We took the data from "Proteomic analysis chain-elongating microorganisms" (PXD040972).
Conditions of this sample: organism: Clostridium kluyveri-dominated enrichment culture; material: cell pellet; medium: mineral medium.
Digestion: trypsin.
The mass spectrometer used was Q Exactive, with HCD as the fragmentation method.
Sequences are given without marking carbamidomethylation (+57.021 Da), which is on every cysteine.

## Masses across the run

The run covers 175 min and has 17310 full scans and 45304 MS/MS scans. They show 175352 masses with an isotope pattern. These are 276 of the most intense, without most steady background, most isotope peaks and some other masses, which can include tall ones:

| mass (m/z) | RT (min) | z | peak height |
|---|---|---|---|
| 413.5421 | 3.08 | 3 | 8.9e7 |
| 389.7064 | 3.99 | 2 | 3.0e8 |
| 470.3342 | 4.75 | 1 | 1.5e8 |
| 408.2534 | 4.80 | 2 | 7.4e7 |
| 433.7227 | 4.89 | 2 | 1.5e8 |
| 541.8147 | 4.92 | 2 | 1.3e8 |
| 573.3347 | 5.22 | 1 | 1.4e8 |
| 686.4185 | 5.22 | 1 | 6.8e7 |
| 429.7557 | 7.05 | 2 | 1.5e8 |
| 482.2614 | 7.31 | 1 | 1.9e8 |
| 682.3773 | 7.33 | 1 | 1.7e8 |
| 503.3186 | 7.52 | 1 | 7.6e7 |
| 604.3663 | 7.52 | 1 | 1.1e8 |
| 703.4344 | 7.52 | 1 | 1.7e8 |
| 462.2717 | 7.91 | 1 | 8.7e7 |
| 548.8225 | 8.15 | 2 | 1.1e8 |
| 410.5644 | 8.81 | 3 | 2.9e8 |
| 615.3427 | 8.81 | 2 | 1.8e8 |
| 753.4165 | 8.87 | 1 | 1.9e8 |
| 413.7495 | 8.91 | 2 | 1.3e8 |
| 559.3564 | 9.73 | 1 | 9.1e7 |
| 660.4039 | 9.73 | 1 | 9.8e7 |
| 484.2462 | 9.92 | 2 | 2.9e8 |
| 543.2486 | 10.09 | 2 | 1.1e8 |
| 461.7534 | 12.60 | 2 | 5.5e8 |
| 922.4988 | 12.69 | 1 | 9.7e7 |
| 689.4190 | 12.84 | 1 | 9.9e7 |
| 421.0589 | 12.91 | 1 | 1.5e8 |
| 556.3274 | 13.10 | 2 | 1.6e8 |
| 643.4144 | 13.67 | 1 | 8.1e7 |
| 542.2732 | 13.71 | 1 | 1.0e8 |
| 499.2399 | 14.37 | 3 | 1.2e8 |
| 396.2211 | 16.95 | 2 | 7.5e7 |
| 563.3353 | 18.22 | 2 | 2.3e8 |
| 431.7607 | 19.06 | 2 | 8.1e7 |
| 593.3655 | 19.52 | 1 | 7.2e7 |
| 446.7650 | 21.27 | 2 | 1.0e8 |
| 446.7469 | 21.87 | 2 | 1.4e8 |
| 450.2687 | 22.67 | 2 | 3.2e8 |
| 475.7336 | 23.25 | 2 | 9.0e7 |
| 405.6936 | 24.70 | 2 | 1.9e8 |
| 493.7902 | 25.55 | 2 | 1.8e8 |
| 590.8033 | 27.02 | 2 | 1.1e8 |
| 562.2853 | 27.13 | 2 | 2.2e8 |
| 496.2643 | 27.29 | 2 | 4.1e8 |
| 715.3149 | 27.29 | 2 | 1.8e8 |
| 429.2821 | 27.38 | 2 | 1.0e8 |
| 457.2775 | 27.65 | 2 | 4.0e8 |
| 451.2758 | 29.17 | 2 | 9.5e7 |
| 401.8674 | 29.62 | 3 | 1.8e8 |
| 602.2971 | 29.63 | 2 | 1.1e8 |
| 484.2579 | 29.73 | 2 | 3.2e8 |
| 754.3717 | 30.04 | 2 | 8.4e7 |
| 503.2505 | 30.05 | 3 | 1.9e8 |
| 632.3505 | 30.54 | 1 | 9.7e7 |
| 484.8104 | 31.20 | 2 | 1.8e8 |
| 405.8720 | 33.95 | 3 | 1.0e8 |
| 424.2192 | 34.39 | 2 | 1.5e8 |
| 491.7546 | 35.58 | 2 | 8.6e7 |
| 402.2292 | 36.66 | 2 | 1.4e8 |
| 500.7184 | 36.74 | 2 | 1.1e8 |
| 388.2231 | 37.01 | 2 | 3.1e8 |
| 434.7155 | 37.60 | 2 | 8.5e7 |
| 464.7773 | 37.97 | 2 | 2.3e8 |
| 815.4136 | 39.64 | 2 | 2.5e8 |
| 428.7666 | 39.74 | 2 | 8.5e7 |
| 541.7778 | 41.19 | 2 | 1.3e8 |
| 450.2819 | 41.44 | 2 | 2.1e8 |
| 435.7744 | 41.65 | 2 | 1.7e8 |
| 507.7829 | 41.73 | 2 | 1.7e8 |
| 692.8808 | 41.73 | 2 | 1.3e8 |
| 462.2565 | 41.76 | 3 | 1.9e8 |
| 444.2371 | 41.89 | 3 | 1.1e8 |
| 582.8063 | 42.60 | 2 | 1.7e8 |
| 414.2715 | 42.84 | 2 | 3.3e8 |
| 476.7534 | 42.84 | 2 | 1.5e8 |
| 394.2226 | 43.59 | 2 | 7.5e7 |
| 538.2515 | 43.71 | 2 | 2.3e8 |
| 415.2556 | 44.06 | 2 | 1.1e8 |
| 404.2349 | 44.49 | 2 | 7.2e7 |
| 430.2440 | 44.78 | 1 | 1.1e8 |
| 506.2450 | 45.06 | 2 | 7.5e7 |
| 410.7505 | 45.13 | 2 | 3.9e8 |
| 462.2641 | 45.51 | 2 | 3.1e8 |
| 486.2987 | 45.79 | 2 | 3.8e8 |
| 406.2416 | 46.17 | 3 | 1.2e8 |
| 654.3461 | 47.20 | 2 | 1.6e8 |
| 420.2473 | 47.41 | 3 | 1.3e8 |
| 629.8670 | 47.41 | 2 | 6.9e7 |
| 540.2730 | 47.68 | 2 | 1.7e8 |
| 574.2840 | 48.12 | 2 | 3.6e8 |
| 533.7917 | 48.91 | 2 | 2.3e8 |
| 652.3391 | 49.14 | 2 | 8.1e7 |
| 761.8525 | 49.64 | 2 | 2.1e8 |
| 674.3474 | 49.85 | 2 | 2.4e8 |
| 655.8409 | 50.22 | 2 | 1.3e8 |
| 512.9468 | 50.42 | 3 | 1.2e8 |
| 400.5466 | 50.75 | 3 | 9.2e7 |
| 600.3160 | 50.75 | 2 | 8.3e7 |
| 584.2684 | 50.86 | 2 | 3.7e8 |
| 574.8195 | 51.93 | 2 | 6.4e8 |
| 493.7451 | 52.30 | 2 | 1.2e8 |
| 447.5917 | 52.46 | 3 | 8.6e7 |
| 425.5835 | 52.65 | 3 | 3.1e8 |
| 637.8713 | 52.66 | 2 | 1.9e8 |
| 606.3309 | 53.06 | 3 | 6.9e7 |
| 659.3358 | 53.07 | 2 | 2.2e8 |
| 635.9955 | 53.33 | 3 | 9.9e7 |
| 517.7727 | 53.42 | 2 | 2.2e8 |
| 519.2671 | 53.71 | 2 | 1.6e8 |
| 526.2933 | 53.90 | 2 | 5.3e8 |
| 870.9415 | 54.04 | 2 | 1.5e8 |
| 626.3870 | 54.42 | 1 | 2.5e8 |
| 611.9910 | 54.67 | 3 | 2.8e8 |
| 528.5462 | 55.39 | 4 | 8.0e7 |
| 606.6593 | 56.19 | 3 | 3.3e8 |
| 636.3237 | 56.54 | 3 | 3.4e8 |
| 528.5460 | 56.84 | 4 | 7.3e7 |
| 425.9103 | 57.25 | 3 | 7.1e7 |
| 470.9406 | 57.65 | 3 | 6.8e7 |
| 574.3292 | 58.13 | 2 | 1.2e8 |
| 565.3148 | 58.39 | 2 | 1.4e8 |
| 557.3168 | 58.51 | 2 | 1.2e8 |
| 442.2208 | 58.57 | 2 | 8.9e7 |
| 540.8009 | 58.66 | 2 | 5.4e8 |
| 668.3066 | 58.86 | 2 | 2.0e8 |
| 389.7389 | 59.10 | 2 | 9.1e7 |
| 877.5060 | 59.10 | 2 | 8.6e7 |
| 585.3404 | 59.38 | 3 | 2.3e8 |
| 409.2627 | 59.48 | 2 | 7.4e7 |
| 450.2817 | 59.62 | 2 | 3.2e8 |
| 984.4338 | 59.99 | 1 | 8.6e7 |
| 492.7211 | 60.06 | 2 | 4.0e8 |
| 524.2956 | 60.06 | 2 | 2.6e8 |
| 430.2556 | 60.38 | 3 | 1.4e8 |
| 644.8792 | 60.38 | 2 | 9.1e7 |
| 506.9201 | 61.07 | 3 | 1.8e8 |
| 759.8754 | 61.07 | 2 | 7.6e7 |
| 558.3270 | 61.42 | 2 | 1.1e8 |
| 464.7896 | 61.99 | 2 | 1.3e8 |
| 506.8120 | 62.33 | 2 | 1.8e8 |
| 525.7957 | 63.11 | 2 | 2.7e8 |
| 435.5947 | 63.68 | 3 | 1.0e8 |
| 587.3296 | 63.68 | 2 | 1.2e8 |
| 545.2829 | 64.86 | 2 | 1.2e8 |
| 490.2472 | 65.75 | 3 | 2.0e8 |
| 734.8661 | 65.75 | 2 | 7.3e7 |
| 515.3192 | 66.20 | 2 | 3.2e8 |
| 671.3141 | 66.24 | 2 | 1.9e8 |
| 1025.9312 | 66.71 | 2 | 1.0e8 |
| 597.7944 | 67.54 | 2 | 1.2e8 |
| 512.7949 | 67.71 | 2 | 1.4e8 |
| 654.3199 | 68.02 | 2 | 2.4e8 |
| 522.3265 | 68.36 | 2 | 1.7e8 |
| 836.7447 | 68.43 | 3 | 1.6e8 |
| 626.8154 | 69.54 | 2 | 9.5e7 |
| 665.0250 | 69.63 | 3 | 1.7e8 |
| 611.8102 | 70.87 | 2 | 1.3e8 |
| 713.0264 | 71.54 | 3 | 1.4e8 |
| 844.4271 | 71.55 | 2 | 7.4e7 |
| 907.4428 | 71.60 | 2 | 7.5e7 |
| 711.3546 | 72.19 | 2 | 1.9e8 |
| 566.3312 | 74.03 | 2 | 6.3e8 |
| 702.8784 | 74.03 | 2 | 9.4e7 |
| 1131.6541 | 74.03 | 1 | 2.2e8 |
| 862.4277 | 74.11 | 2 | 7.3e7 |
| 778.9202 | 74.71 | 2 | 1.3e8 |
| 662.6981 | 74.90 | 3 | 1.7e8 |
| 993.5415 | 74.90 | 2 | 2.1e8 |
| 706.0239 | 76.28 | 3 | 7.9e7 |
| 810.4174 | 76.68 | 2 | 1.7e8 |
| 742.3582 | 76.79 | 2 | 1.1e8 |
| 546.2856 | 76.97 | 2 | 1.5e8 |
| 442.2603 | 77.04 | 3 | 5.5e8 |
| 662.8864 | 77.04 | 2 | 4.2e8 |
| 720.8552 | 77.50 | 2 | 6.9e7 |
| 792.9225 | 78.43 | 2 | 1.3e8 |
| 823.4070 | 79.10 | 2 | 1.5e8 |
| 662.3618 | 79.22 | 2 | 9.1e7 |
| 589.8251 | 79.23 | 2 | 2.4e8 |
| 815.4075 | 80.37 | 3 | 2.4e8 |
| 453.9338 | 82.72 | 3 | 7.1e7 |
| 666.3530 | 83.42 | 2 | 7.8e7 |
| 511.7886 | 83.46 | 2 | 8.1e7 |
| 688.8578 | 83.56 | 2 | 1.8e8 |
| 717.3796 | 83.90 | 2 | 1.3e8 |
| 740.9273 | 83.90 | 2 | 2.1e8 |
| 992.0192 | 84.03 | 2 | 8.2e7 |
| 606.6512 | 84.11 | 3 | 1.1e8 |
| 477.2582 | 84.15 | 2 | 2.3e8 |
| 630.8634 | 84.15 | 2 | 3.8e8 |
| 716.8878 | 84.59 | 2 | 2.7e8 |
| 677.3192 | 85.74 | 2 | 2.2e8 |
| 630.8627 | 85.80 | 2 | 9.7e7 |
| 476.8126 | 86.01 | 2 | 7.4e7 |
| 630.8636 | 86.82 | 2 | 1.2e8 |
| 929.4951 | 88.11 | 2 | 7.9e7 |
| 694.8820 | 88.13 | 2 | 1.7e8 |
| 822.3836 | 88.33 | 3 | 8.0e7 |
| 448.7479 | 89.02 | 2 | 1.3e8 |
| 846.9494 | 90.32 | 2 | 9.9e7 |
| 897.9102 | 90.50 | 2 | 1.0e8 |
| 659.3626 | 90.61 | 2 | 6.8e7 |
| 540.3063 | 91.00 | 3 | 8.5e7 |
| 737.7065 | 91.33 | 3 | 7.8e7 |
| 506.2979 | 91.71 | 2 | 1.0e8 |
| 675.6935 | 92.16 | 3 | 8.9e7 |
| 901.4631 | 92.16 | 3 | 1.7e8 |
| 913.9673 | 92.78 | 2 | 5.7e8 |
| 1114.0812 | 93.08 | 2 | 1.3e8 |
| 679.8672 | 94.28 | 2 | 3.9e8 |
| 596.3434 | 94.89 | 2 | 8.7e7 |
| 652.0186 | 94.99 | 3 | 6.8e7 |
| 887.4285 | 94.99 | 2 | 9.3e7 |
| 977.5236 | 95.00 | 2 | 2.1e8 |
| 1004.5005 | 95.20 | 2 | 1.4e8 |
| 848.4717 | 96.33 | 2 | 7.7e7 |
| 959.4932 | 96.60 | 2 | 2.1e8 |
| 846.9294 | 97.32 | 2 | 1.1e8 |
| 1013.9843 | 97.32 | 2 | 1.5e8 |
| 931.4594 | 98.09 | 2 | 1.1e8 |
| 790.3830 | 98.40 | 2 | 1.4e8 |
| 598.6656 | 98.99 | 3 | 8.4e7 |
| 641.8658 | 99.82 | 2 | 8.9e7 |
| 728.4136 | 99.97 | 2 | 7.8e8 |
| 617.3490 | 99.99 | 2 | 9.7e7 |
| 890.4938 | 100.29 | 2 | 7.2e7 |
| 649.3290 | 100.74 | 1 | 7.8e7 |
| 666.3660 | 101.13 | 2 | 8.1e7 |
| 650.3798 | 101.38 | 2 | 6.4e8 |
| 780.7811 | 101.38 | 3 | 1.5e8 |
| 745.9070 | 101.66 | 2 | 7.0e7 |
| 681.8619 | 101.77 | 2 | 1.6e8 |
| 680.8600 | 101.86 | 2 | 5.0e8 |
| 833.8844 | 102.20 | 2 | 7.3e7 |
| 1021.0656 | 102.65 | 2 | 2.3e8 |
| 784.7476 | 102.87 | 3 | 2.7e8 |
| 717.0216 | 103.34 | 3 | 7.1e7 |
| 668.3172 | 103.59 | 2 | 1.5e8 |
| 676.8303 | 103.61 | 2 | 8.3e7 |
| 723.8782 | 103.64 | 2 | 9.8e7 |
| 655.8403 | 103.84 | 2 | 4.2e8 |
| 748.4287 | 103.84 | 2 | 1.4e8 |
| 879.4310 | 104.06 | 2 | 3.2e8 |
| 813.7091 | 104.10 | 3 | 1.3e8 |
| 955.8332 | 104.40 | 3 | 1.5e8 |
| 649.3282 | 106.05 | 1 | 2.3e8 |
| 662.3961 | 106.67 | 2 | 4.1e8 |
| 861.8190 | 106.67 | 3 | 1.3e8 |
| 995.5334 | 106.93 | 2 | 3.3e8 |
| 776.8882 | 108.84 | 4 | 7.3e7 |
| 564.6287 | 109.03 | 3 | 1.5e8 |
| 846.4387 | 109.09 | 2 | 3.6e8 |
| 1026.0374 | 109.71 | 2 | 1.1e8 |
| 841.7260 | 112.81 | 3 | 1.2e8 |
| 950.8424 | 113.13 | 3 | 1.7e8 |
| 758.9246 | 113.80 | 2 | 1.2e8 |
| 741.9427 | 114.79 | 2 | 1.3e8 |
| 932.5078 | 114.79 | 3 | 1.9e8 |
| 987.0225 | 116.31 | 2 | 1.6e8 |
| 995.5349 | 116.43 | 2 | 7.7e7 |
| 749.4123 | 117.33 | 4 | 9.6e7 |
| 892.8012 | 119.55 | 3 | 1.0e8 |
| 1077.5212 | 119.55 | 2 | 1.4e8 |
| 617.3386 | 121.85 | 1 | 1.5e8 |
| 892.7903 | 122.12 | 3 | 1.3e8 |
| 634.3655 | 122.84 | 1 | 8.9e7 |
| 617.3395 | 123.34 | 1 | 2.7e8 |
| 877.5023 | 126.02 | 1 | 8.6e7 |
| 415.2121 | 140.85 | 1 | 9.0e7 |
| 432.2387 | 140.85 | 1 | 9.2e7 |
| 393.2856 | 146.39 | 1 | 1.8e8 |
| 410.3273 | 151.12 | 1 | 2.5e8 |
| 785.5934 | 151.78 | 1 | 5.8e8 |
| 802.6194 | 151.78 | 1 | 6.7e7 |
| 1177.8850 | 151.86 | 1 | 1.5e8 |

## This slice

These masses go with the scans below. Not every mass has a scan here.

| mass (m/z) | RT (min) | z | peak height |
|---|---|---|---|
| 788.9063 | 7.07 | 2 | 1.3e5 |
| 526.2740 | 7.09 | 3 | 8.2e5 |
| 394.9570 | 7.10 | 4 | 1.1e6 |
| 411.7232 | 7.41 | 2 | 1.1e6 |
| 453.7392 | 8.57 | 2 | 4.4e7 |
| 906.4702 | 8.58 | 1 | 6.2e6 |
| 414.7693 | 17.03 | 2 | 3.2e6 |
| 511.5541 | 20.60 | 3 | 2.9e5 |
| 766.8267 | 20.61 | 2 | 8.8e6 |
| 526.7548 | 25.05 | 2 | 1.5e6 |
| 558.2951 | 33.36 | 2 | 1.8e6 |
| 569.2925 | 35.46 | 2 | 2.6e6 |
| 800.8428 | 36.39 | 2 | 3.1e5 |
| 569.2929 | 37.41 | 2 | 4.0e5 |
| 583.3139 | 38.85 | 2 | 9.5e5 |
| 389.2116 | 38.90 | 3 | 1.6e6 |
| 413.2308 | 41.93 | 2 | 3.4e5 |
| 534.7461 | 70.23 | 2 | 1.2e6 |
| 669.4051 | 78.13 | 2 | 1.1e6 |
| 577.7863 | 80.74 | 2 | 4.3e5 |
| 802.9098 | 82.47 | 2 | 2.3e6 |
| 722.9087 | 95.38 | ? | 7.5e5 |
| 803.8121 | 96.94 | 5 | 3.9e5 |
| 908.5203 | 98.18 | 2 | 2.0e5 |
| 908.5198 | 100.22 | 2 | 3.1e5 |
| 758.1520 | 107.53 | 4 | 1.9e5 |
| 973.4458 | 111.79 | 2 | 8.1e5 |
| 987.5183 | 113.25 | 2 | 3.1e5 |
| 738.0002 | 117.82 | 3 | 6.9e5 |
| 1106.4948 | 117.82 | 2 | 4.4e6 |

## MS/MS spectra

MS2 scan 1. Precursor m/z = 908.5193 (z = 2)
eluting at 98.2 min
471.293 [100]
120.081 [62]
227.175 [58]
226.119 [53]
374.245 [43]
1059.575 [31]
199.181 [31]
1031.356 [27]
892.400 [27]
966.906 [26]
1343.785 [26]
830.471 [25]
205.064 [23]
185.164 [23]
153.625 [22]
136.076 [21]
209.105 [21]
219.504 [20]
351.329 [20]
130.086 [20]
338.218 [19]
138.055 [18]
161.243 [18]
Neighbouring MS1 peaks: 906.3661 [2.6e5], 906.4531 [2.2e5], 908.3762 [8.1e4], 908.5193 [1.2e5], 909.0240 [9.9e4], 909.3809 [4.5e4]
Best hit: IIFVAGGVGTAPVYPQVK, probability 80%
Ion assignments:
| m/z | ion |
|---|---|
| 120.081 | imm F |
| 130.086 | y1-NH3 |
| 136.076 | imm Y |
| 199.181 | a2 |
| 226.119 | PQ internal |
| 227.175 | b2 |
| 374.245 | b3 |
| 471.293 | y4 |
| 830.471 | y7 |
| 1059.575 | y10 |

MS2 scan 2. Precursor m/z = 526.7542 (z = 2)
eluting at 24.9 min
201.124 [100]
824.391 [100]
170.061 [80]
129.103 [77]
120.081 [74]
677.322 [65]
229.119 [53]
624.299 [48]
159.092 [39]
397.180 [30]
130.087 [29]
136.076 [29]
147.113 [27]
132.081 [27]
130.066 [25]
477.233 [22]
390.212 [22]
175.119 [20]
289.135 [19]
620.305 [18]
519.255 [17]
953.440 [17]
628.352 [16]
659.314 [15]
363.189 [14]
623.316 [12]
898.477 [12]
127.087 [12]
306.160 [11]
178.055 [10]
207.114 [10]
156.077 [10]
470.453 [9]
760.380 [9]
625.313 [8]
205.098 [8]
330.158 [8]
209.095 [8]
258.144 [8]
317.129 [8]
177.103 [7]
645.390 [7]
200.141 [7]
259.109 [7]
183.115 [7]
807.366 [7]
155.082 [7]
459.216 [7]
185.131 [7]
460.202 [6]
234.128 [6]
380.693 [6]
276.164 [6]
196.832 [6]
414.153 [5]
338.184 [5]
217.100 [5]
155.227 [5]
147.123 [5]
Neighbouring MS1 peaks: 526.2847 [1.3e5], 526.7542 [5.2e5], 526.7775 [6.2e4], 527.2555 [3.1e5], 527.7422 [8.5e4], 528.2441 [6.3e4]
Best hit: VEFGTENTR, probability 99%
Ion assignments:
| m/z | ion |
|---|---|
| 120.081 | imm F |
| 175.119 | y1 |
| 177.103 | FG-CO internal |
| 201.124 | a2 |
| 205.098 | FG internal |
| 229.119 | b2 |
| 276.164 | y2 |
| 330.158 | y6-H2O²⁺ |
| 390.212 | y3 |
| 519.255 | y4 |
| 620.305 | y5 |
| 659.314 | y6-H2O |
| 677.322 | y6 |
| 807.366 | y7-NH3 |
| 824.391 | y7 |
| 953.440 | y8 |

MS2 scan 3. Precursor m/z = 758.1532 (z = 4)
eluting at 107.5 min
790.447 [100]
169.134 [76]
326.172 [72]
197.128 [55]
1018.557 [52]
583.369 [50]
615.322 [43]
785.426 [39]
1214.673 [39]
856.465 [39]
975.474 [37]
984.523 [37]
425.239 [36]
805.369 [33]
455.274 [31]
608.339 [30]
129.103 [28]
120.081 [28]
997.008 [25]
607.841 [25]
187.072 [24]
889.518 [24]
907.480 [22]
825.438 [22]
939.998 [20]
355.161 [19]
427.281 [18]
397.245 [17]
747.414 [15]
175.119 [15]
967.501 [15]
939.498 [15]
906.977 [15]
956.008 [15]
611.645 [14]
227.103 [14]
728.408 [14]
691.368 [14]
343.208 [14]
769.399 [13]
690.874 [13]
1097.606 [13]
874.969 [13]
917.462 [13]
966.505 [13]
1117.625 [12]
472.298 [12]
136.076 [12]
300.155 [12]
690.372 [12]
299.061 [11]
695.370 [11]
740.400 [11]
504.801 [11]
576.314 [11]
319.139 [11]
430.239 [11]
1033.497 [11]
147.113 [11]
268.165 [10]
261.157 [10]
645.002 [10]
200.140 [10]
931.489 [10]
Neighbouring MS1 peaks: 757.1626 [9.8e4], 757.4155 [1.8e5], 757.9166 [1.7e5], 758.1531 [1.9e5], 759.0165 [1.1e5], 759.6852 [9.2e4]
Best hit: none found

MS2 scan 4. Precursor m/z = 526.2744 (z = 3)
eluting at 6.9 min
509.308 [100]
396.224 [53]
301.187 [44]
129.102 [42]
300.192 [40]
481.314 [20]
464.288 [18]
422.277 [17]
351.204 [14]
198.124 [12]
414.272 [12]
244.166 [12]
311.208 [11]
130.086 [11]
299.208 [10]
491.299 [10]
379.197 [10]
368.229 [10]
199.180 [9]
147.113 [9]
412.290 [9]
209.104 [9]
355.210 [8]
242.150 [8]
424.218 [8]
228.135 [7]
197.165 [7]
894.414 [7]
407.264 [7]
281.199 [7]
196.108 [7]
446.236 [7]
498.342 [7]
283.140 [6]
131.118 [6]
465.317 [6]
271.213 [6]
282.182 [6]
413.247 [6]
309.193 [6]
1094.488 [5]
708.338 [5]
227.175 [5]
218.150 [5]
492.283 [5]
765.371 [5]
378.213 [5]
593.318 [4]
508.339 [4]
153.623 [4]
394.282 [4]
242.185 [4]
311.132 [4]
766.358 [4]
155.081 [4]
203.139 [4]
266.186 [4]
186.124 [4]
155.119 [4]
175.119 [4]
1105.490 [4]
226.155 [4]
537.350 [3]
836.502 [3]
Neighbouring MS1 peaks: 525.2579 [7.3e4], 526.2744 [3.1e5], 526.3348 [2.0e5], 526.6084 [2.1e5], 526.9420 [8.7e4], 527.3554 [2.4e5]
Best hit: KILQAEEGDTHHAK, probability 90%
Ion assignments:
| m/z | ion |
|---|---|
| 129.102 | y1-H2O |
| 130.086 | y1-NH3 |
| 147.113 | y1 |
| 218.150 | y2 |
| 242.185 | b2 |
| 355.210 | y3 |
| 465.317 | b4-H2O |
| 537.350 | b5-NH3 |
| 593.318 | y5 |
| 708.338 | y6 |
| 765.371 | y7 |
| 894.414 | y8 |
| 1094.488 | y10 |

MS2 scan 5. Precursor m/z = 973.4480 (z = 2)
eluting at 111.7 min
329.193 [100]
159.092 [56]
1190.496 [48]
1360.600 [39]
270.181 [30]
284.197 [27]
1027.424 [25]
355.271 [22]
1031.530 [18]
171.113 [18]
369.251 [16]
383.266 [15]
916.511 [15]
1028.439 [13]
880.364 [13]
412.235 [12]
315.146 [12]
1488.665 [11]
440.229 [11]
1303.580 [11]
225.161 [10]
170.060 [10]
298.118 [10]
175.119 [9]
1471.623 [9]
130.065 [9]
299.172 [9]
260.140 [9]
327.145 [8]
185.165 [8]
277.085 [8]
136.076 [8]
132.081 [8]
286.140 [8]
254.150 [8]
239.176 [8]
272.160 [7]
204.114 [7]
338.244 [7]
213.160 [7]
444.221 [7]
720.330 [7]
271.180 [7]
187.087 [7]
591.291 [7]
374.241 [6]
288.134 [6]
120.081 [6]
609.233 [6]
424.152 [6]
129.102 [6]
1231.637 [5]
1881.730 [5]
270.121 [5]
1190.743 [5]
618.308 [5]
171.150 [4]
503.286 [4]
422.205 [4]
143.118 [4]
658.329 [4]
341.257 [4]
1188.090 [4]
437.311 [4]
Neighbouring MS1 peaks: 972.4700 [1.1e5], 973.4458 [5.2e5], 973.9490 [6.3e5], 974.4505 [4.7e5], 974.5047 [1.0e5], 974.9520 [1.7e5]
Best hit: LGTWQGIYFCEFDGPR, probability 99%
Ion assignments:
| m/z | ion |
|---|---|
| 120.081 | imm F |
| 136.076 | imm Y |
| 143.118 | a2 |
| 159.092 | imm W |
| 171.113 | b2 |
| 175.119 | y1 |
| 254.150 | b3-H2O |
| 260.140 | TW-CO internal |
| 272.160 | b3 |
| 288.134 | TW internal |
| 299.172 | QGI internal |
| 315.146 | WQ internal |
| 329.193 | y3 |
| 440.229 | b4-H2O |
| 444.221 | y4 |
| 591.291 | y5 |
| 720.330 | y6 |
| 880.364 | y7 |
| 1027.424 | y8 |
| 1190.496 | y9 |
| 1303.580 | y10 |
| 1360.600 | y11 |
| 1471.623 | y12-NH3 |
| 1488.665 | y12 |

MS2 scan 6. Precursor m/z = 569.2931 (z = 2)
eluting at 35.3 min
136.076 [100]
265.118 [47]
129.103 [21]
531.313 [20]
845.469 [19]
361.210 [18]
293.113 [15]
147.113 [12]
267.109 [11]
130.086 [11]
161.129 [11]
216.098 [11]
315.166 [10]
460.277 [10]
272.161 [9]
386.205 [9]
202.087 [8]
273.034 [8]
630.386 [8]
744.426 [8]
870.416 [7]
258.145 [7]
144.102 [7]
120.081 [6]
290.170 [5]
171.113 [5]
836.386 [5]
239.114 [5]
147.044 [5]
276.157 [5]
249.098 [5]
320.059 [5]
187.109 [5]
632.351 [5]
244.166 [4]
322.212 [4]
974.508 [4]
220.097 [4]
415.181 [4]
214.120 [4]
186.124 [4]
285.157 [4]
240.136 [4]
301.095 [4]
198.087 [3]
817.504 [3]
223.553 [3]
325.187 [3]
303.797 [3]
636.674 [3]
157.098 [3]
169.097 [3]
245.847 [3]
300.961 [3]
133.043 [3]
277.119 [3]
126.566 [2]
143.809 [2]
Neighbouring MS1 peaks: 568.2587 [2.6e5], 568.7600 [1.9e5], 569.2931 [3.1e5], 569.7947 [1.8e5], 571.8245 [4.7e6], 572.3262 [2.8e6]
Best hit: YETNVAVAE[Methyl]K, probability 90%
Ion assignments:
| m/z | ion |
|---|---|
| 129.103 | y1-H2O |
| 130.086 | y1-NH3 |
| 136.076 | imm Y |
| 147.113 | y1 |
| 171.113 | VA internal |
| 186.124 | NV-CO internal |
| 198.087 | TN-H2O internal |
| 214.120 | NV internal |
| 216.098 | TN internal |
| 265.118 | a2 |
| 272.161 | y2-H2O |
| 285.157 | NVA internal |
| 290.170 | y2 |
| 293.113 | b2 |
| 315.166 | TNV internal |
| 361.210 | y3 |
| 386.205 | TNVA internal |
| 460.277 | y4 |
| 531.313 | y5 |
| 630.386 | y6 |
| 744.426 | y7 |
| 845.469 | y8 |
| 974.508 | y9 |

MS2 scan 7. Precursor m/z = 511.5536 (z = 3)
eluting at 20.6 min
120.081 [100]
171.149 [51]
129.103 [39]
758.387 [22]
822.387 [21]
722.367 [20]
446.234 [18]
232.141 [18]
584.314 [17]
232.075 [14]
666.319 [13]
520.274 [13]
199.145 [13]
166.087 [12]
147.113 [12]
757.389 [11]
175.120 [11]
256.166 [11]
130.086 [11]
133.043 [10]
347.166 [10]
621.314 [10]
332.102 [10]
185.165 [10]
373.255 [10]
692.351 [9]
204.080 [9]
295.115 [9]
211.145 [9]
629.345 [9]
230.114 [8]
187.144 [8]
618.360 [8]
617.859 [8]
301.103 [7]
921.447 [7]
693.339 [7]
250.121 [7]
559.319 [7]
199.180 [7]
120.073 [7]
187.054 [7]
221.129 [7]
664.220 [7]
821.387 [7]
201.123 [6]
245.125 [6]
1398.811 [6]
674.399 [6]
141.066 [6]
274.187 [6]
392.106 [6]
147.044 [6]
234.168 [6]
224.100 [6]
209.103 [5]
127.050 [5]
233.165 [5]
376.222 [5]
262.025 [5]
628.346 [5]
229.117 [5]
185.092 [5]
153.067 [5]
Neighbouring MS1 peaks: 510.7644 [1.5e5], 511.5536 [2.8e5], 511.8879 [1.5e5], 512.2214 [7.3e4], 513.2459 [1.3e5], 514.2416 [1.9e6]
Best hit: CACGNTFTTGSTQK, probability 99%
Ion assignments:
| m/z | ion |
|---|---|
| 120.081 | imm F |
| 129.103 | y1-H2O |
| 130.086 | y1-NH3 |
| 133.043 | a1 |
| 147.113 | y1 |
| 204.080 | a2 |
| 232.075 | b2 |
| 332.102 | CGN internal |
| 376.222 | y3 |
| 392.106 | b3 |
| 520.274 | y5 |
| 621.314 | y6 |
| 664.220 | b6 |
| 722.367 | y7 |

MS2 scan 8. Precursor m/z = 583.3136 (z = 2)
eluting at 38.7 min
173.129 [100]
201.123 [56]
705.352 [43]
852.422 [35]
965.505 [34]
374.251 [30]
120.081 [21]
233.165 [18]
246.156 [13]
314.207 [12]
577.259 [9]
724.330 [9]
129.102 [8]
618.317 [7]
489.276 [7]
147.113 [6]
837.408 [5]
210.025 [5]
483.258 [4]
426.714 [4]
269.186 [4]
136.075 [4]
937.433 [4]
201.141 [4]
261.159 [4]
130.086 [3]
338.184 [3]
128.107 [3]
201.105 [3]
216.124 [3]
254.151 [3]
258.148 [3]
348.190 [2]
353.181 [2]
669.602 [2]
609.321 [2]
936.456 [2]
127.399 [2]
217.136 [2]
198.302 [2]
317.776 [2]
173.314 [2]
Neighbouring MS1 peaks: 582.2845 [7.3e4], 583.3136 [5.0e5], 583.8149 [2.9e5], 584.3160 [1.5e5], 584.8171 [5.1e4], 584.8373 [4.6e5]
Best hit: SILFSEDARK, probability 99%
Ion assignments:
| m/z | ion |
|---|---|
| 120.081 | imm F |
| 129.102 | y1-H2O |
| 130.086 | y1-NH3 |
| 147.113 | y1 |
| 173.129 | a2 |
| 201.123 | b2 |
| 233.165 | LF-CO internal |
| 261.159 | LF internal |
| 314.207 | b3 |
| 348.190 | LFS internal |
| 353.181 | y6²⁺ |
| 374.251 | y3 |
| 426.714 | y7²⁺ |
| 483.258 | y8²⁺ |
| 489.276 | y4 |
| 618.317 | y5 |
| 705.352 | y6 |
| 852.422 | y7 |
| 965.505 | y8 |

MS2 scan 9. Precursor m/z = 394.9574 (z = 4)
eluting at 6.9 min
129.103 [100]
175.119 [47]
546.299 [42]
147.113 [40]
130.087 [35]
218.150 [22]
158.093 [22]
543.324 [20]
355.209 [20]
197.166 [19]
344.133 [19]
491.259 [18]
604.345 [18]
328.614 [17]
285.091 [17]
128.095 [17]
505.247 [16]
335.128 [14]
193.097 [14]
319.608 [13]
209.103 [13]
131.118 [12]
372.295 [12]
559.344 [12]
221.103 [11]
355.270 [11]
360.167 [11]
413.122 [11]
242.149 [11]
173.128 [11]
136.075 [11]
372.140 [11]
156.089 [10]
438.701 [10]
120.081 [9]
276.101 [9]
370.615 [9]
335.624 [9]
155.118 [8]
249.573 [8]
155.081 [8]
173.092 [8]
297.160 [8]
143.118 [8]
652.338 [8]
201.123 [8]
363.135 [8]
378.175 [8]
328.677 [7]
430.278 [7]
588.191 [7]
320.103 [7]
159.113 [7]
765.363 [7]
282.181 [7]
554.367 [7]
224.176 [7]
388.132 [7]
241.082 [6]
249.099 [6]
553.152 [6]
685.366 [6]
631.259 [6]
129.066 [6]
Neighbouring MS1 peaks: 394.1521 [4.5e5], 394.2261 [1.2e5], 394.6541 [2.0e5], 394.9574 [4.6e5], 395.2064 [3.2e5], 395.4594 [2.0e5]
The same neutral mass as scan 4, in a different charge state and at about the same time. The peaks in common include that scan's y1, y2, y3 and y7.
Best hit: KILQAEEGDTHHAK, probability 99%
Ion assignments:
| m/z | ion |
|---|---|
| 129.103 | y1-H2O |
| 130.087 | y1-NH3 |
| 147.113 | y1 |
| 201.123 | y2-NH3 |
| 218.150 | y2 |
| 224.176 | b2-H2O |
| 297.160 | y5²⁺ |
| 355.209 | y3 |
| 355.270 | b3 |
| 438.701 | y8-H2O²⁺ |
| 554.367 | b5 |
| 765.363 | y7 |

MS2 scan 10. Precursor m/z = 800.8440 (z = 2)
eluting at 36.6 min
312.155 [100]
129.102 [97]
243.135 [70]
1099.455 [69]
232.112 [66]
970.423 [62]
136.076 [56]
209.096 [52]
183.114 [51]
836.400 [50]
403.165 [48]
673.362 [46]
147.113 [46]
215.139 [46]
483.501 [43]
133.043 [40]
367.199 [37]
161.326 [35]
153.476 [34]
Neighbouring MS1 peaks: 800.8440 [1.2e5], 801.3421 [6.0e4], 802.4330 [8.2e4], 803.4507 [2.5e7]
Best hit: IECVETSEDGNYGK, probability 90%
Ion assignments:
| m/z | ion |
|---|---|
| 129.102 | y1-H2O |
| 133.043 | imm C(cam) |
| 136.076 | imm Y |
| 147.113 | y1 |
| 215.139 | a2 |
| 243.135 | b2 |
| 367.199 | y3 |
| 403.165 | b3 |
| 970.423 | y9 |
| 1099.455 | y10 |

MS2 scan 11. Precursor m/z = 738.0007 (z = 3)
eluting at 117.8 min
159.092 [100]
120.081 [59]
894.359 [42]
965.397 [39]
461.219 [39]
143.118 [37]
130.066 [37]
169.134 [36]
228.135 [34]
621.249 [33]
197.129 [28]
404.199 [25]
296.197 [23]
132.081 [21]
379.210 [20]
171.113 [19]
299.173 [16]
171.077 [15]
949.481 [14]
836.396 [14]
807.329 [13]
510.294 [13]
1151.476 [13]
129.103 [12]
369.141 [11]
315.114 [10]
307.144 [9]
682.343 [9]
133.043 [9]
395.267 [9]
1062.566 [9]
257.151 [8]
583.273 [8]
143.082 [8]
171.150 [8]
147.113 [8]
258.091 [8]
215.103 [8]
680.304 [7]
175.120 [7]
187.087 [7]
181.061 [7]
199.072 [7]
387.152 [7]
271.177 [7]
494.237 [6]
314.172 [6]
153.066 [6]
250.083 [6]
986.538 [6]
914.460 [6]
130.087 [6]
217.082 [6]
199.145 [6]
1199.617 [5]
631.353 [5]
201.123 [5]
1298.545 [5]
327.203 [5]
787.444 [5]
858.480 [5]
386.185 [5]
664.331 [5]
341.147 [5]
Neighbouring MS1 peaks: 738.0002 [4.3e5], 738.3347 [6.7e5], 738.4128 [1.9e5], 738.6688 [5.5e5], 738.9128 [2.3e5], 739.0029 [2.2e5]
Best hit: ESSTPVVVDFWASWCGPCK, probability 99%
Ion assignments:
| m/z | ion |
|---|---|
| 120.081 | imm F |
| 129.103 | y1-H2O |
| 130.087 | y1-NH3 |
| 133.043 | imm C(cam) |
| 147.113 | y1 |
| 159.092 | imm W |
| 169.134 | PV-CO internal |
| 171.150 | VV-CO internal |
| 197.129 | PV internal |
| 199.072 | b2-H2O |
| 199.145 | VV internal |
| 215.103 | VD internal |
| 217.082 | b2 |
| 258.091 | PC internal |
| 296.197 | PVV internal |
| 307.144 | y2 |
| 314.172 | VVD internal |
| 315.114 | CGP internal |
| 386.185 | y3-H2O |
| 387.152 | b4-H2O |
| 395.267 | PVVV internal |
| 404.199 | y3 |
| 461.219 | y4 |
| 510.294 | PVVVD internal |
| 583.273 | b6-H2O |
| 621.249 | y5 |
| 682.343 | b7-H2O |
| 807.329 | y6 |
| 894.359 | y7 |
| 965.397 | y8 |
| 1151.476 | y9 |
| 1298.545 | y10 |

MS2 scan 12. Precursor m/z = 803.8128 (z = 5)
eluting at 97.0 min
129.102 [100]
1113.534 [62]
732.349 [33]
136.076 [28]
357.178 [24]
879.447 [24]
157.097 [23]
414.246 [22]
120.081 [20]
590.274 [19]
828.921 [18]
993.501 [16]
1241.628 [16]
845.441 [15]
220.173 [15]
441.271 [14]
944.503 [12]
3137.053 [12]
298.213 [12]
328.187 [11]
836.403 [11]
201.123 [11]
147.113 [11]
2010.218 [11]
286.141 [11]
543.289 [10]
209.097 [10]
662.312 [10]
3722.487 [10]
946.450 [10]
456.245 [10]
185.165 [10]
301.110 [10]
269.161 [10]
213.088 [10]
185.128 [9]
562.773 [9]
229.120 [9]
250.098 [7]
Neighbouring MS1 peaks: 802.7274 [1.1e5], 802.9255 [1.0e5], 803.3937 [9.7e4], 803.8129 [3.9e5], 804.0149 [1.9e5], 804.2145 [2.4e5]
Best hit: GVEAVLAIKEN[Deamidated]SETKDVTGQSVTTGGTVKPYFYEAAPR isolated at M+1, probability 50%; alternatively GVEAVLAIKENSETKDVTGQSVTTGGTVKPYFYEAAPR isolated at M+2, probability 25%; alternatively GVEAVLAIKENSETKDVTGQ[Deamidated]SVTTGGTVKPYFYEAAPR isolated at M+1, probability 15%
A deamidated peptide is hard to tell from a heavier isotope of the unmodified one.
Ion assignments (top candidate):
| m/z | ion |
|---|---|
| 120.081 | imm F |
| 129.102 | a2 |
| 136.076 | imm Y |
| 157.097 | b2 |
| 185.128 | LA internal |
| 201.123 | VT internal |
| 229.120 | VE internal |
| 286.141 | b3 |
| 298.213 | LAI internal |
| 357.178 | b4 |
| 414.246 | y4 |
| 441.271 | b9²⁺ |
| 456.245 | b5 |
| 543.289 | y5 |
| 828.921 | y15²⁺ |
| 879.447 | y16²⁺ |
| 1113.534 | y9 |
| 1241.628 | y10 |

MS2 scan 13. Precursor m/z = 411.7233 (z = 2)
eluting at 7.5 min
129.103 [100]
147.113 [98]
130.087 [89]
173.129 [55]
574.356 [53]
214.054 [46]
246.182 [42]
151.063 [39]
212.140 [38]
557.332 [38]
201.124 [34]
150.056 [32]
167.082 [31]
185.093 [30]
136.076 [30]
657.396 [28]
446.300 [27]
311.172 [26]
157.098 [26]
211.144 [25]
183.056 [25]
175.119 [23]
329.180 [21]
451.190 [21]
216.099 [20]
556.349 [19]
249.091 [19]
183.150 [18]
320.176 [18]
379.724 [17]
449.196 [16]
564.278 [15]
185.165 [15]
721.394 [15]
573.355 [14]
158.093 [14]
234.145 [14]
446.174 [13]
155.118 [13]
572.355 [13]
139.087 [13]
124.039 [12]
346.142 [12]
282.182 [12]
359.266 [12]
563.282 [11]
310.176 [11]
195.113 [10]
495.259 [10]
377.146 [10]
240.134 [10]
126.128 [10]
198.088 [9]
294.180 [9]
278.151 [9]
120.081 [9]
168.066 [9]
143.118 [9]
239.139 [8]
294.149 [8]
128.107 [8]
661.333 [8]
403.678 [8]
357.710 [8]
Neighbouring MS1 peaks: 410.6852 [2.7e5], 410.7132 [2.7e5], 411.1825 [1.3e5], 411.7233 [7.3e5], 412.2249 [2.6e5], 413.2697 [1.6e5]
Best hit: TM[Oxidation]QSLVK, probability 98%
Ion assignments:
| m/z | ion |
|---|---|
| 129.103 | y1-H2O |
| 130.087 | y1-NH3 |
| 147.113 | y1 |
| 185.093 | b2-CH4SO |
| 246.182 | y2 |
| 249.091 | b2 |
| 359.266 | y3 |
| 377.146 | b3 |
| 379.724 | precursor-CH4SO²⁺ |
| 446.174 | b4-H2O |
| 446.300 | y4 |
| 556.349 | y5-H2O |
| 557.332 | y5-NH3 |
| 574.356 | y5 |
| 657.396 | y6-CH4SO |
| 721.394 | y6 |

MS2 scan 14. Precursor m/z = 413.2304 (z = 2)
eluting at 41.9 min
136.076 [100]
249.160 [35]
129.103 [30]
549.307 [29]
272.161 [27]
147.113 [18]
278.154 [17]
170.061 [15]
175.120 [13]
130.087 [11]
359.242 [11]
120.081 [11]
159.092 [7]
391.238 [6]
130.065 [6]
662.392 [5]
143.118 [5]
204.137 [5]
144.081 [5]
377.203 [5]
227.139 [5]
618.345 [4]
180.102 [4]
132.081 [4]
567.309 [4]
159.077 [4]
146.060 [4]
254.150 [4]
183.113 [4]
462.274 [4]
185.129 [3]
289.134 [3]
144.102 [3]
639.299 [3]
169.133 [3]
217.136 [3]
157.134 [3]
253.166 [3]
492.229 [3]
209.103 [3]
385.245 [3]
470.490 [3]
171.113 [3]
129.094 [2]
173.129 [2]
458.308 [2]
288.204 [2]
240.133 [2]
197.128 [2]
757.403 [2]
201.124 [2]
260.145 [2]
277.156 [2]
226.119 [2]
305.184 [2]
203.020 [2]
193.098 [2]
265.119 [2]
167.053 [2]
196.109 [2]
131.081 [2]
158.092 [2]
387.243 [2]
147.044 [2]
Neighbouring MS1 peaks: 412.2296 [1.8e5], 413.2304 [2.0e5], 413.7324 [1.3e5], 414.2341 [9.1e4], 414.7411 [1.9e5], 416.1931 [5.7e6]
Best hit: YISALMK, probability 95%
Ion assignments:
| m/z | ion |
|---|---|
| 129.103 | y1-H2O |
| 130.087 | y1-NH3 |
| 131.081 | SA-CO internal |
| 136.076 | imm Y |
| 147.113 | y1 |
| 157.134 | AL-CO internal |
| 159.077 | SA internal |
| 173.129 | IS-CO internal |
| 183.113 | IS-H2O internal |
| 185.129 | AL internal |
| 201.124 | IS internal |
| 249.160 | a2 |
| 254.150 | ISA-H2O internal |
| 260.145 | y2-H2O |
| 272.161 | ISA internal |
| 277.156 | b2 |
| 278.154 | y2 |
| 385.245 | ISAL internal |
| 391.238 | y3 |
| 462.274 | y4 |
| 549.307 | y5 |
| 662.392 | y6 |

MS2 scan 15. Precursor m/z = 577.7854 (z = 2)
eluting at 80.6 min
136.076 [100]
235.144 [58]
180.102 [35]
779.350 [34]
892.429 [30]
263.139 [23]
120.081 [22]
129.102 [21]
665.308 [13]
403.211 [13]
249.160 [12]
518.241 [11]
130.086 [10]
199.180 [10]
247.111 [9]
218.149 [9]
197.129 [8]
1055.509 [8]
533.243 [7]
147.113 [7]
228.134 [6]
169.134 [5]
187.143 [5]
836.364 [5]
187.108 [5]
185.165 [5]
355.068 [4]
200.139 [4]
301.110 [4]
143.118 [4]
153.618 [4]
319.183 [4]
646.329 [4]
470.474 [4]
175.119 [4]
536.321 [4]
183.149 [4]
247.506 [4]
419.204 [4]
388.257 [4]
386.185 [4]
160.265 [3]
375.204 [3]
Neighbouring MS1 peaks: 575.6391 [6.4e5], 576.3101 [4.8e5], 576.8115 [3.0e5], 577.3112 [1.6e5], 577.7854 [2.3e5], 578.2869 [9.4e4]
Best hit: VYINFDRPM, probability 99%
Ion assignments:
| m/z | ion |
|---|---|
| 120.081 | imm F |
| 136.076 | imm Y |
| 200.139 | IN-CO internal |
| 228.134 | IN internal |
| 235.144 | a2 |
| 247.111 | y2 |
| 263.139 | b2 |
| 375.204 | INF internal |
| 386.185 | y3-NH3 |
| 403.211 | y3 |
| 419.204 | FDR internal |
| 518.241 | y4 |
| 533.243 | NFDR internal |
| 665.308 | y5 |
| 779.350 | y6 |
| 892.429 | y7 |
| 1055.509 | y8 |

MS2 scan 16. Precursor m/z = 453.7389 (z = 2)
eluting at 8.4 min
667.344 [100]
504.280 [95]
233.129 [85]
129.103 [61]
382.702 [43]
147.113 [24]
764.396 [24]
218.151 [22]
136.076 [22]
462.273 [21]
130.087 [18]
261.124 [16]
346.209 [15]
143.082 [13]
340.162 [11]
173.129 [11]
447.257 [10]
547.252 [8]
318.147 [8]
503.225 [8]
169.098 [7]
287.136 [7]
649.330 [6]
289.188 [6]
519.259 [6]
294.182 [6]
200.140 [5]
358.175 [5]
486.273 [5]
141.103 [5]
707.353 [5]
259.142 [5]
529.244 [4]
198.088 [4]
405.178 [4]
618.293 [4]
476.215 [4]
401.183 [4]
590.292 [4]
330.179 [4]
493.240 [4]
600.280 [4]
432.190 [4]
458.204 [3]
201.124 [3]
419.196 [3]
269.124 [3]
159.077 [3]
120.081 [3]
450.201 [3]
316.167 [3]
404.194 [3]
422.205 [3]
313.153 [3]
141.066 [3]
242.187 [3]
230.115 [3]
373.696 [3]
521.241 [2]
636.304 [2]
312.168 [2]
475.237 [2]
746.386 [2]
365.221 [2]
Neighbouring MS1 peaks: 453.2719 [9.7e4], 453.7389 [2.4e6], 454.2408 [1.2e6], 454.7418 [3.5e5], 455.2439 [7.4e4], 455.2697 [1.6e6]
Best hit: AAPYGTGAAK, probability 99%
Ion assignments:
| m/z | ion |
|---|---|
| 129.103 | y1-H2O |
| 130.087 | y1-NH3 |
| 136.076 | imm Y |
| 141.066 | GT-H2O internal |
| 141.103 | AP-CO internal |
| 143.082 | b2 |
| 147.113 | y1 |
| 159.077 | GT internal |
| 169.098 | AP internal |
| 200.140 | y2-H2O |
| 201.124 | y2-NH3 |
| 218.151 | y2 |
| 230.115 | TGA internal |
| 233.129 | PY-CO internal |
| 261.124 | PY internal |
| 287.136 | GTGA internal |
| 289.188 | y3 |
| 318.147 | PYG internal |
| 346.209 | y4 |
| 373.696 | y8-H2O²⁺ |
| 382.702 | y8²⁺ |
| 419.196 | PYGT internal |
| 447.257 | y5 |
| 476.215 | PYGTG internal |
| 486.273 | y6-H2O |
| 504.280 | y6 |
| 547.252 | PYGTGA internal |
| 590.292 | a7 |
| 600.280 | b7-H2O |
| 618.293 | b7 |
| 649.330 | y7-H2O |
| 667.344 | y7 |
| 746.386 | y8-H2O |
| 764.396 | y8 |

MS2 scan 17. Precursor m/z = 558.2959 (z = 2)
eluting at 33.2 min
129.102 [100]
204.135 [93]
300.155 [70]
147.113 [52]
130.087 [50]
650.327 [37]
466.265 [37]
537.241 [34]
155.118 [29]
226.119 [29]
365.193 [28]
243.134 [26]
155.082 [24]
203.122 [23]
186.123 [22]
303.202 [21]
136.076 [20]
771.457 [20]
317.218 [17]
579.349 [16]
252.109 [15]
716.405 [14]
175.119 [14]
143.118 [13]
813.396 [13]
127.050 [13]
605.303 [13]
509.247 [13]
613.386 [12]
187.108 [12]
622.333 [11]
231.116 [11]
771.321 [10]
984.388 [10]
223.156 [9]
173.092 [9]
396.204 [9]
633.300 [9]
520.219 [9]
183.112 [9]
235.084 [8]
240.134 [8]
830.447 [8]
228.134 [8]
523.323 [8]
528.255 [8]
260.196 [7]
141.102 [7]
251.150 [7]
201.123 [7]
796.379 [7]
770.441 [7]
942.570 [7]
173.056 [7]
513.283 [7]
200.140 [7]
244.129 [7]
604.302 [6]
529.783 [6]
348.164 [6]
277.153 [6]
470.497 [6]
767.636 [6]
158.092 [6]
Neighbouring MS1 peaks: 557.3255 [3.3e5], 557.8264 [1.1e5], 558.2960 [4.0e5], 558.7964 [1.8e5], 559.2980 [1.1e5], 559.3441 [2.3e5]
Best hit: GDLNHIYVGK, probability 99%
Ion assignments:
| m/z | ion |
|---|---|
| 129.102 | y1-H2O |
| 130.087 | y1-NH3 |
| 136.076 | imm Y |
| 147.113 | y1 |
| 173.056 | b2 |
| 186.123 | y2-H2O |
| 187.108 | y2-NH3 |
| 204.135 | y2 |
| 303.202 | y3 |
| 365.193 | LNH internal |
| 466.265 | y4 |
| 509.247 | a5 |
| 513.283 | HIYV internal |
| 520.219 | b5-NH3 |
| 528.255 | NHIY internal |
| 529.783 | y9²⁺ |
| 537.241 | b5 |
| 579.349 | y5 |
| 622.333 | a6 |
| 633.300 | b6-NH3 |
| 650.327 | b6 |
| 716.405 | y6 |
| 813.396 | b7 |
| 830.447 | y7 |

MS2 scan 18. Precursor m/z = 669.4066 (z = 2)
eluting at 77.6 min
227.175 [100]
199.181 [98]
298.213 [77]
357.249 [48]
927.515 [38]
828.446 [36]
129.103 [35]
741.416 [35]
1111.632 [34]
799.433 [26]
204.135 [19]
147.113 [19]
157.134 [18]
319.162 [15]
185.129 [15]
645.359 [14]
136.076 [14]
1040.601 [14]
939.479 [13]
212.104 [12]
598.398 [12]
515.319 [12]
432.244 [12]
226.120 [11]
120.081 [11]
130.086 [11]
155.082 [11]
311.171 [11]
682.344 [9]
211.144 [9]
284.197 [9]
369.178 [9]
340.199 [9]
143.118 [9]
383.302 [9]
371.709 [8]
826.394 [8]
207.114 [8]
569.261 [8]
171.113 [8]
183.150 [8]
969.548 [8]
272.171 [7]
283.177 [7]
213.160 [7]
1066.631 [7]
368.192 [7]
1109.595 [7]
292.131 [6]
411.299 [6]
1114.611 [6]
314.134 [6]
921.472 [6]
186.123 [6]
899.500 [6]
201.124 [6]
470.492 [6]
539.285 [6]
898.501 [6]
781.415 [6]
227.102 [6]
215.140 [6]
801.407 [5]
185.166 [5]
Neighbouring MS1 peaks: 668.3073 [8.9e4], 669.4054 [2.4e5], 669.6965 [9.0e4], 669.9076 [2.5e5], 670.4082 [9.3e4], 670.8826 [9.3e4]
Best hit: LIAIVSPESAPIK, probability 99%
Ion assignments:
| m/z | ion |
|---|---|
| 129.103 | y1-H2O |
| 130.086 | y1-NH3 |
| 147.113 | y1 |
| 157.134 | IA-CO internal |
| 183.150 | PI-CO internal |
| 185.129 | IA internal |
| 185.166 | IV-CO internal |
| 199.181 | a2 |
| 211.144 | PI internal |
| 213.160 | IV internal |
| 227.102 | PE internal |
| 227.175 | b2 |
| 284.197 | AIV internal |
| 298.213 | b3 |
| 314.134 | SPE internal |
| 357.249 | y3 |
| 383.302 | a4 |
| 411.299 | b4 |
| 515.319 | y5 |
| 741.416 | y7 |
| 828.446 | y8 |
| 927.515 | y9 |
| 1040.601 | y10 |
| 1111.632 | y11 |

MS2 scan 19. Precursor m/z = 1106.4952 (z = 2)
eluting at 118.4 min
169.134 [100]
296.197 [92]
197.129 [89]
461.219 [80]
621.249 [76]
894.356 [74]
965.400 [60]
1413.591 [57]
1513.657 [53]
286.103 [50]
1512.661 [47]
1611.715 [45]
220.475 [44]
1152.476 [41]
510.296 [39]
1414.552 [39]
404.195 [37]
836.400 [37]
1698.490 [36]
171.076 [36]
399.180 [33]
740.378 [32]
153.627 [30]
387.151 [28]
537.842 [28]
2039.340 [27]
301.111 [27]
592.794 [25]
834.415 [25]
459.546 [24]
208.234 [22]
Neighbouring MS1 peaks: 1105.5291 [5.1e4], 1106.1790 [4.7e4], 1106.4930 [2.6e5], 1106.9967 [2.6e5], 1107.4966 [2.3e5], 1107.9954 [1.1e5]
Same neutral mass as scan 11, at another charge. The peaks in common include scan 11's y3, y4, y5, y7 and y8.
Best hit: ESSTPVVVDFWASWCGPCK, probability 90%
Ion assignments:
| m/z | ion |
|---|---|
| 286.103 | b3-H2O |
| 296.197 | PVV internal |
| 387.151 | b4-H2O |
| 404.195 | y3 |
| 461.219 | y4 |
| 510.296 | PVVVD internal |
| 621.249 | y5 |
| 894.356 | y7 |
| 965.400 | y8 |
| 1413.591 | y11 |
| 1512.661 | y12 |
| 1513.657 | y12 M+1 |
| 1611.715 | y13 |

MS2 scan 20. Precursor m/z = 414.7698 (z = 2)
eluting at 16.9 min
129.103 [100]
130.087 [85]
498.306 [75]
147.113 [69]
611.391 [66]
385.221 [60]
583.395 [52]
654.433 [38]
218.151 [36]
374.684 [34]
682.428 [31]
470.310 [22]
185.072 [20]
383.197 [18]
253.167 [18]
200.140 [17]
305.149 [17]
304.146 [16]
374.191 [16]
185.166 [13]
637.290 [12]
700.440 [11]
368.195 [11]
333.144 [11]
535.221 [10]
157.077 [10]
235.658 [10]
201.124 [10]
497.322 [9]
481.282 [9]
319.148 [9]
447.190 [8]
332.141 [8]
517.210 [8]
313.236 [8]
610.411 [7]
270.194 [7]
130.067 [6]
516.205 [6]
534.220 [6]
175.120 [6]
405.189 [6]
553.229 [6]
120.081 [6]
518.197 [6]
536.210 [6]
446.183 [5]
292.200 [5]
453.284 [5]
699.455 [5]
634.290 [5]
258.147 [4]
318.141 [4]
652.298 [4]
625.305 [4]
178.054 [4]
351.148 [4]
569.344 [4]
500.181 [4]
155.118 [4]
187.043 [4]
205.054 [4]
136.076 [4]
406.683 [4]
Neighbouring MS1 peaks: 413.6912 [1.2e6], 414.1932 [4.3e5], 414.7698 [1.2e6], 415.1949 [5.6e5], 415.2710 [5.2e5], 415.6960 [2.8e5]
Best hit: LRDIIAK, probability 95%; alternatively IRDIIAK, probability 5%
Mass alone cannot separate the I and L versions.
Ion assignments (top candidate):
| m/z | ion |
|---|---|
| 129.103 | y1-H2O |
| 130.087 | y1-NH3 |
| 147.113 | y1 |
| 200.140 | y2-H2O |
| 201.124 | y2-NH3 |
| 218.151 | y2 |
| 253.167 | b2-NH3 |
| 270.194 | b2 |
| 368.195 | b3-NH3 |
| 385.221 | b3 |
| 470.310 | a4 |
| 481.282 | b4-NH3 |
| 498.306 | b4 |
| 583.395 | a5 |
| 611.391 | b5 |
| 654.433 | a6 |
| 682.428 | b6 |

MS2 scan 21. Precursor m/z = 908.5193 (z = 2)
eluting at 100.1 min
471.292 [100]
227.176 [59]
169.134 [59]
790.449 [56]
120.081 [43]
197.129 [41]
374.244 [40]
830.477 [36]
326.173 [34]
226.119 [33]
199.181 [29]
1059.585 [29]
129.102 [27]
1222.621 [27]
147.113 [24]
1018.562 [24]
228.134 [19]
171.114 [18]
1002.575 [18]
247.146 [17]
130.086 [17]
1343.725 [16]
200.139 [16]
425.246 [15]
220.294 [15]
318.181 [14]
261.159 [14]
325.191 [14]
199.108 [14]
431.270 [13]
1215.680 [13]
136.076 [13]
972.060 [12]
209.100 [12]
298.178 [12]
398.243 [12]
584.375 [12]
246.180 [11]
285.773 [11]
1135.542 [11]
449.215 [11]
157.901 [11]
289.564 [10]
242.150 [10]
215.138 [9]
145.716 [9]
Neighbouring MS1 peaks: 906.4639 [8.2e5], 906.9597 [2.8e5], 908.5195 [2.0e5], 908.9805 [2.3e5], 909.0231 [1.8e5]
Best hit: IIFVAGGVGTAPVYPQVK, probability 99%
Ion assignments:
| m/z | ion |
|---|---|
| 120.081 | imm F |
| 129.102 | y1-H2O |
| 130.086 | y1-NH3 |
| 136.076 | imm Y |
| 147.113 | y1 |
| 169.134 | PV-CO internal |
| 171.114 | VA internal |
| 197.129 | PV internal |
| 199.181 | a2 |
| 200.139 | QV-CO internal |
| 226.119 | PQ internal |
| 227.176 | b2 |
| 228.134 | QV internal |
| 246.180 | y2 |
| 247.146 | FV internal |
| 261.159 | IF internal |
| 318.181 | FVA internal |
| 374.244 | b3 |
| 471.292 | y4 |
| 830.477 | y7 |
| 1059.585 | y10 |
| 1215.680 | y12 |
| 1343.725 | y14 |

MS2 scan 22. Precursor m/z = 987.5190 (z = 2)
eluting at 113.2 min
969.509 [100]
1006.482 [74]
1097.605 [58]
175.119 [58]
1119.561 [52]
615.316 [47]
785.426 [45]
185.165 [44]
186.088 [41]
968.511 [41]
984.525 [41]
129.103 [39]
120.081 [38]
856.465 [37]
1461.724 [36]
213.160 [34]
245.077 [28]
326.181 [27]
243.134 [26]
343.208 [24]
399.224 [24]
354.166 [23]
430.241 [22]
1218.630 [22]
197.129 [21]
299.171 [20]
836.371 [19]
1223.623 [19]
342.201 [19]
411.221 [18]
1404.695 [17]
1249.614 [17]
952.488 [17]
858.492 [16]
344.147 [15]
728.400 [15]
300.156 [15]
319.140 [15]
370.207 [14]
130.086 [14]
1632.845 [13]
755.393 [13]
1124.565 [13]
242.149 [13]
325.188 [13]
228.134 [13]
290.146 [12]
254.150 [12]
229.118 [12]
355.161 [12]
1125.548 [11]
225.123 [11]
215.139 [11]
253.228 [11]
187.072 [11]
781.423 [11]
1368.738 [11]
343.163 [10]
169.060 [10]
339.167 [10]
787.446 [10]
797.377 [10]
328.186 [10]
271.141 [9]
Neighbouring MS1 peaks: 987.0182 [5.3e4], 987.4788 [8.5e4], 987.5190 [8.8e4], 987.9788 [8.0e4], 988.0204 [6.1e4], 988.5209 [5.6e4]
Best hit: VIEGLGGEVIGICCIIDR isolated at M+1, probability 99%
Ion assignments:
| m/z | ion |
|---|---|
| 175.119 | y1 |
| 185.165 | a2 |
| 213.160 | b2 |
| 228.134 | GLG internal |
| 290.146 | y2 |
| 300.156 | IEG internal |
| 342.201 | b3 |
| 343.163 | GGEV internal |
| 399.224 | b4 |
| 755.393 | b8 |
| 836.371 | y6 |
| 1006.482 | y8 |
| 1119.561 | y9 |
| 1218.630 | y10 |
| 1404.695 | y12 |
| 1461.724 | y13 |

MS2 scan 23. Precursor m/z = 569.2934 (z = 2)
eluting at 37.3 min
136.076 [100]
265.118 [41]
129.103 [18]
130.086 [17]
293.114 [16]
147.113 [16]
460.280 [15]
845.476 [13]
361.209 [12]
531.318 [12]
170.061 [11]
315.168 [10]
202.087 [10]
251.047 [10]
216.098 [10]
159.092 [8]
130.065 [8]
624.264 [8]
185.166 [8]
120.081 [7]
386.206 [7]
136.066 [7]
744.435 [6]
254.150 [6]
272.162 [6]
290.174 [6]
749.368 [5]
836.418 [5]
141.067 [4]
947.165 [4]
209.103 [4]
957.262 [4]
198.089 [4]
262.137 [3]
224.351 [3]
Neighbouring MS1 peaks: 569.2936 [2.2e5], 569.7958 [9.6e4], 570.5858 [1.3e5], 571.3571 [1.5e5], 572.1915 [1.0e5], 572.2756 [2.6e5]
The same precursor as scan 6, but 2 min later. Shared peaks include that scan's b2, y1, y2, y3, y4, y5, y7 and y8.
Best hit: YETNVAVAE[Methyl]K, probability 90%
Ion assignments:
| m/z | ion |
|---|---|
| 129.103 | y1-H2O |
| 130.086 | y1-NH3 |
| 136.076 | imm Y |
| 147.113 | y1 |
| 198.089 | TN-H2O internal |
| 216.098 | TN internal |
| 265.118 | a2 |
| 272.162 | y2-H2O |
| 290.174 | y2 |
| 293.114 | b2 |
| 315.168 | TNV internal |
| 361.209 | y3 |
| 386.206 | TNVA internal |
| 460.280 | y4 |
| 531.318 | y5 |
| 744.435 | y7 |
| 845.476 | y8 |

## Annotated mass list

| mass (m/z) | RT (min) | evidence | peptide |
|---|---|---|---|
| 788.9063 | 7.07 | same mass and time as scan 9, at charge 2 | KILQAEEGDTHHAK |
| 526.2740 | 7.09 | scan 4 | KILQAEEGDTHHAK |
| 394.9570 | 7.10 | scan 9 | KILQAEEGDTHHAK |
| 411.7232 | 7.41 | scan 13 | TM[Oxidation]QSLVK |
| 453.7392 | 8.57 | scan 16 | AAPYGTGAAK |
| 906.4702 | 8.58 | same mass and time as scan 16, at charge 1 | AAPYGTGAAK |
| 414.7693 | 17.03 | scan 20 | LRDIIAK |
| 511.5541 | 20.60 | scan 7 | CACGNTFTTGSTQK |
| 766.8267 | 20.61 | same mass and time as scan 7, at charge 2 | CACGNTFTTGSTQK |
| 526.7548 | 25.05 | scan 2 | VEFGTENTR |
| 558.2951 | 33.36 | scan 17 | GDLNHIYVGK |
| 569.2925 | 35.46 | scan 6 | YETNVAVAE[Methyl]K |
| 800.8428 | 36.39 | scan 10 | IECVETSEDGNYGK |
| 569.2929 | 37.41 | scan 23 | YETNVAVAE[Methyl]K |
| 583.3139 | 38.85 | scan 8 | SILFSEDARK |
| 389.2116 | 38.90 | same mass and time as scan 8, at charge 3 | SILFSEDARK |
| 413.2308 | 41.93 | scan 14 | YISALMK |
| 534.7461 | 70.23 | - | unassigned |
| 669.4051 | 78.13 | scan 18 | LIAIVSPESAPIK |
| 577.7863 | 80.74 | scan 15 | VYINFDRPM |
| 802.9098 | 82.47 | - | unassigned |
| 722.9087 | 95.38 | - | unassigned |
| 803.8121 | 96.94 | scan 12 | GVEAVLAIKEN[Deamidated]SETKDVTGQSVTTGGTVKPYFYEAAPR isolated at M+1 (uncertain) |
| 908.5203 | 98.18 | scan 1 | IIFVAGGVGTAPVYPQVK (uncertain) |
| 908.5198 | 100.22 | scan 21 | IIFVAGGVGTAPVYPQVK |
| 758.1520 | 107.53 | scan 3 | unassigned |
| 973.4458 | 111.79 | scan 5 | LGTWQGIYFCEFDGPR |
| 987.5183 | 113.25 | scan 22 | VIEGLGGEVIGICCIIDR isolated at M+1 |
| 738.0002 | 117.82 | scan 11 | ESSTPVVVDFWASWCGPCK |
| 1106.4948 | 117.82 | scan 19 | ESSTPVVVDFWASWCGPCK |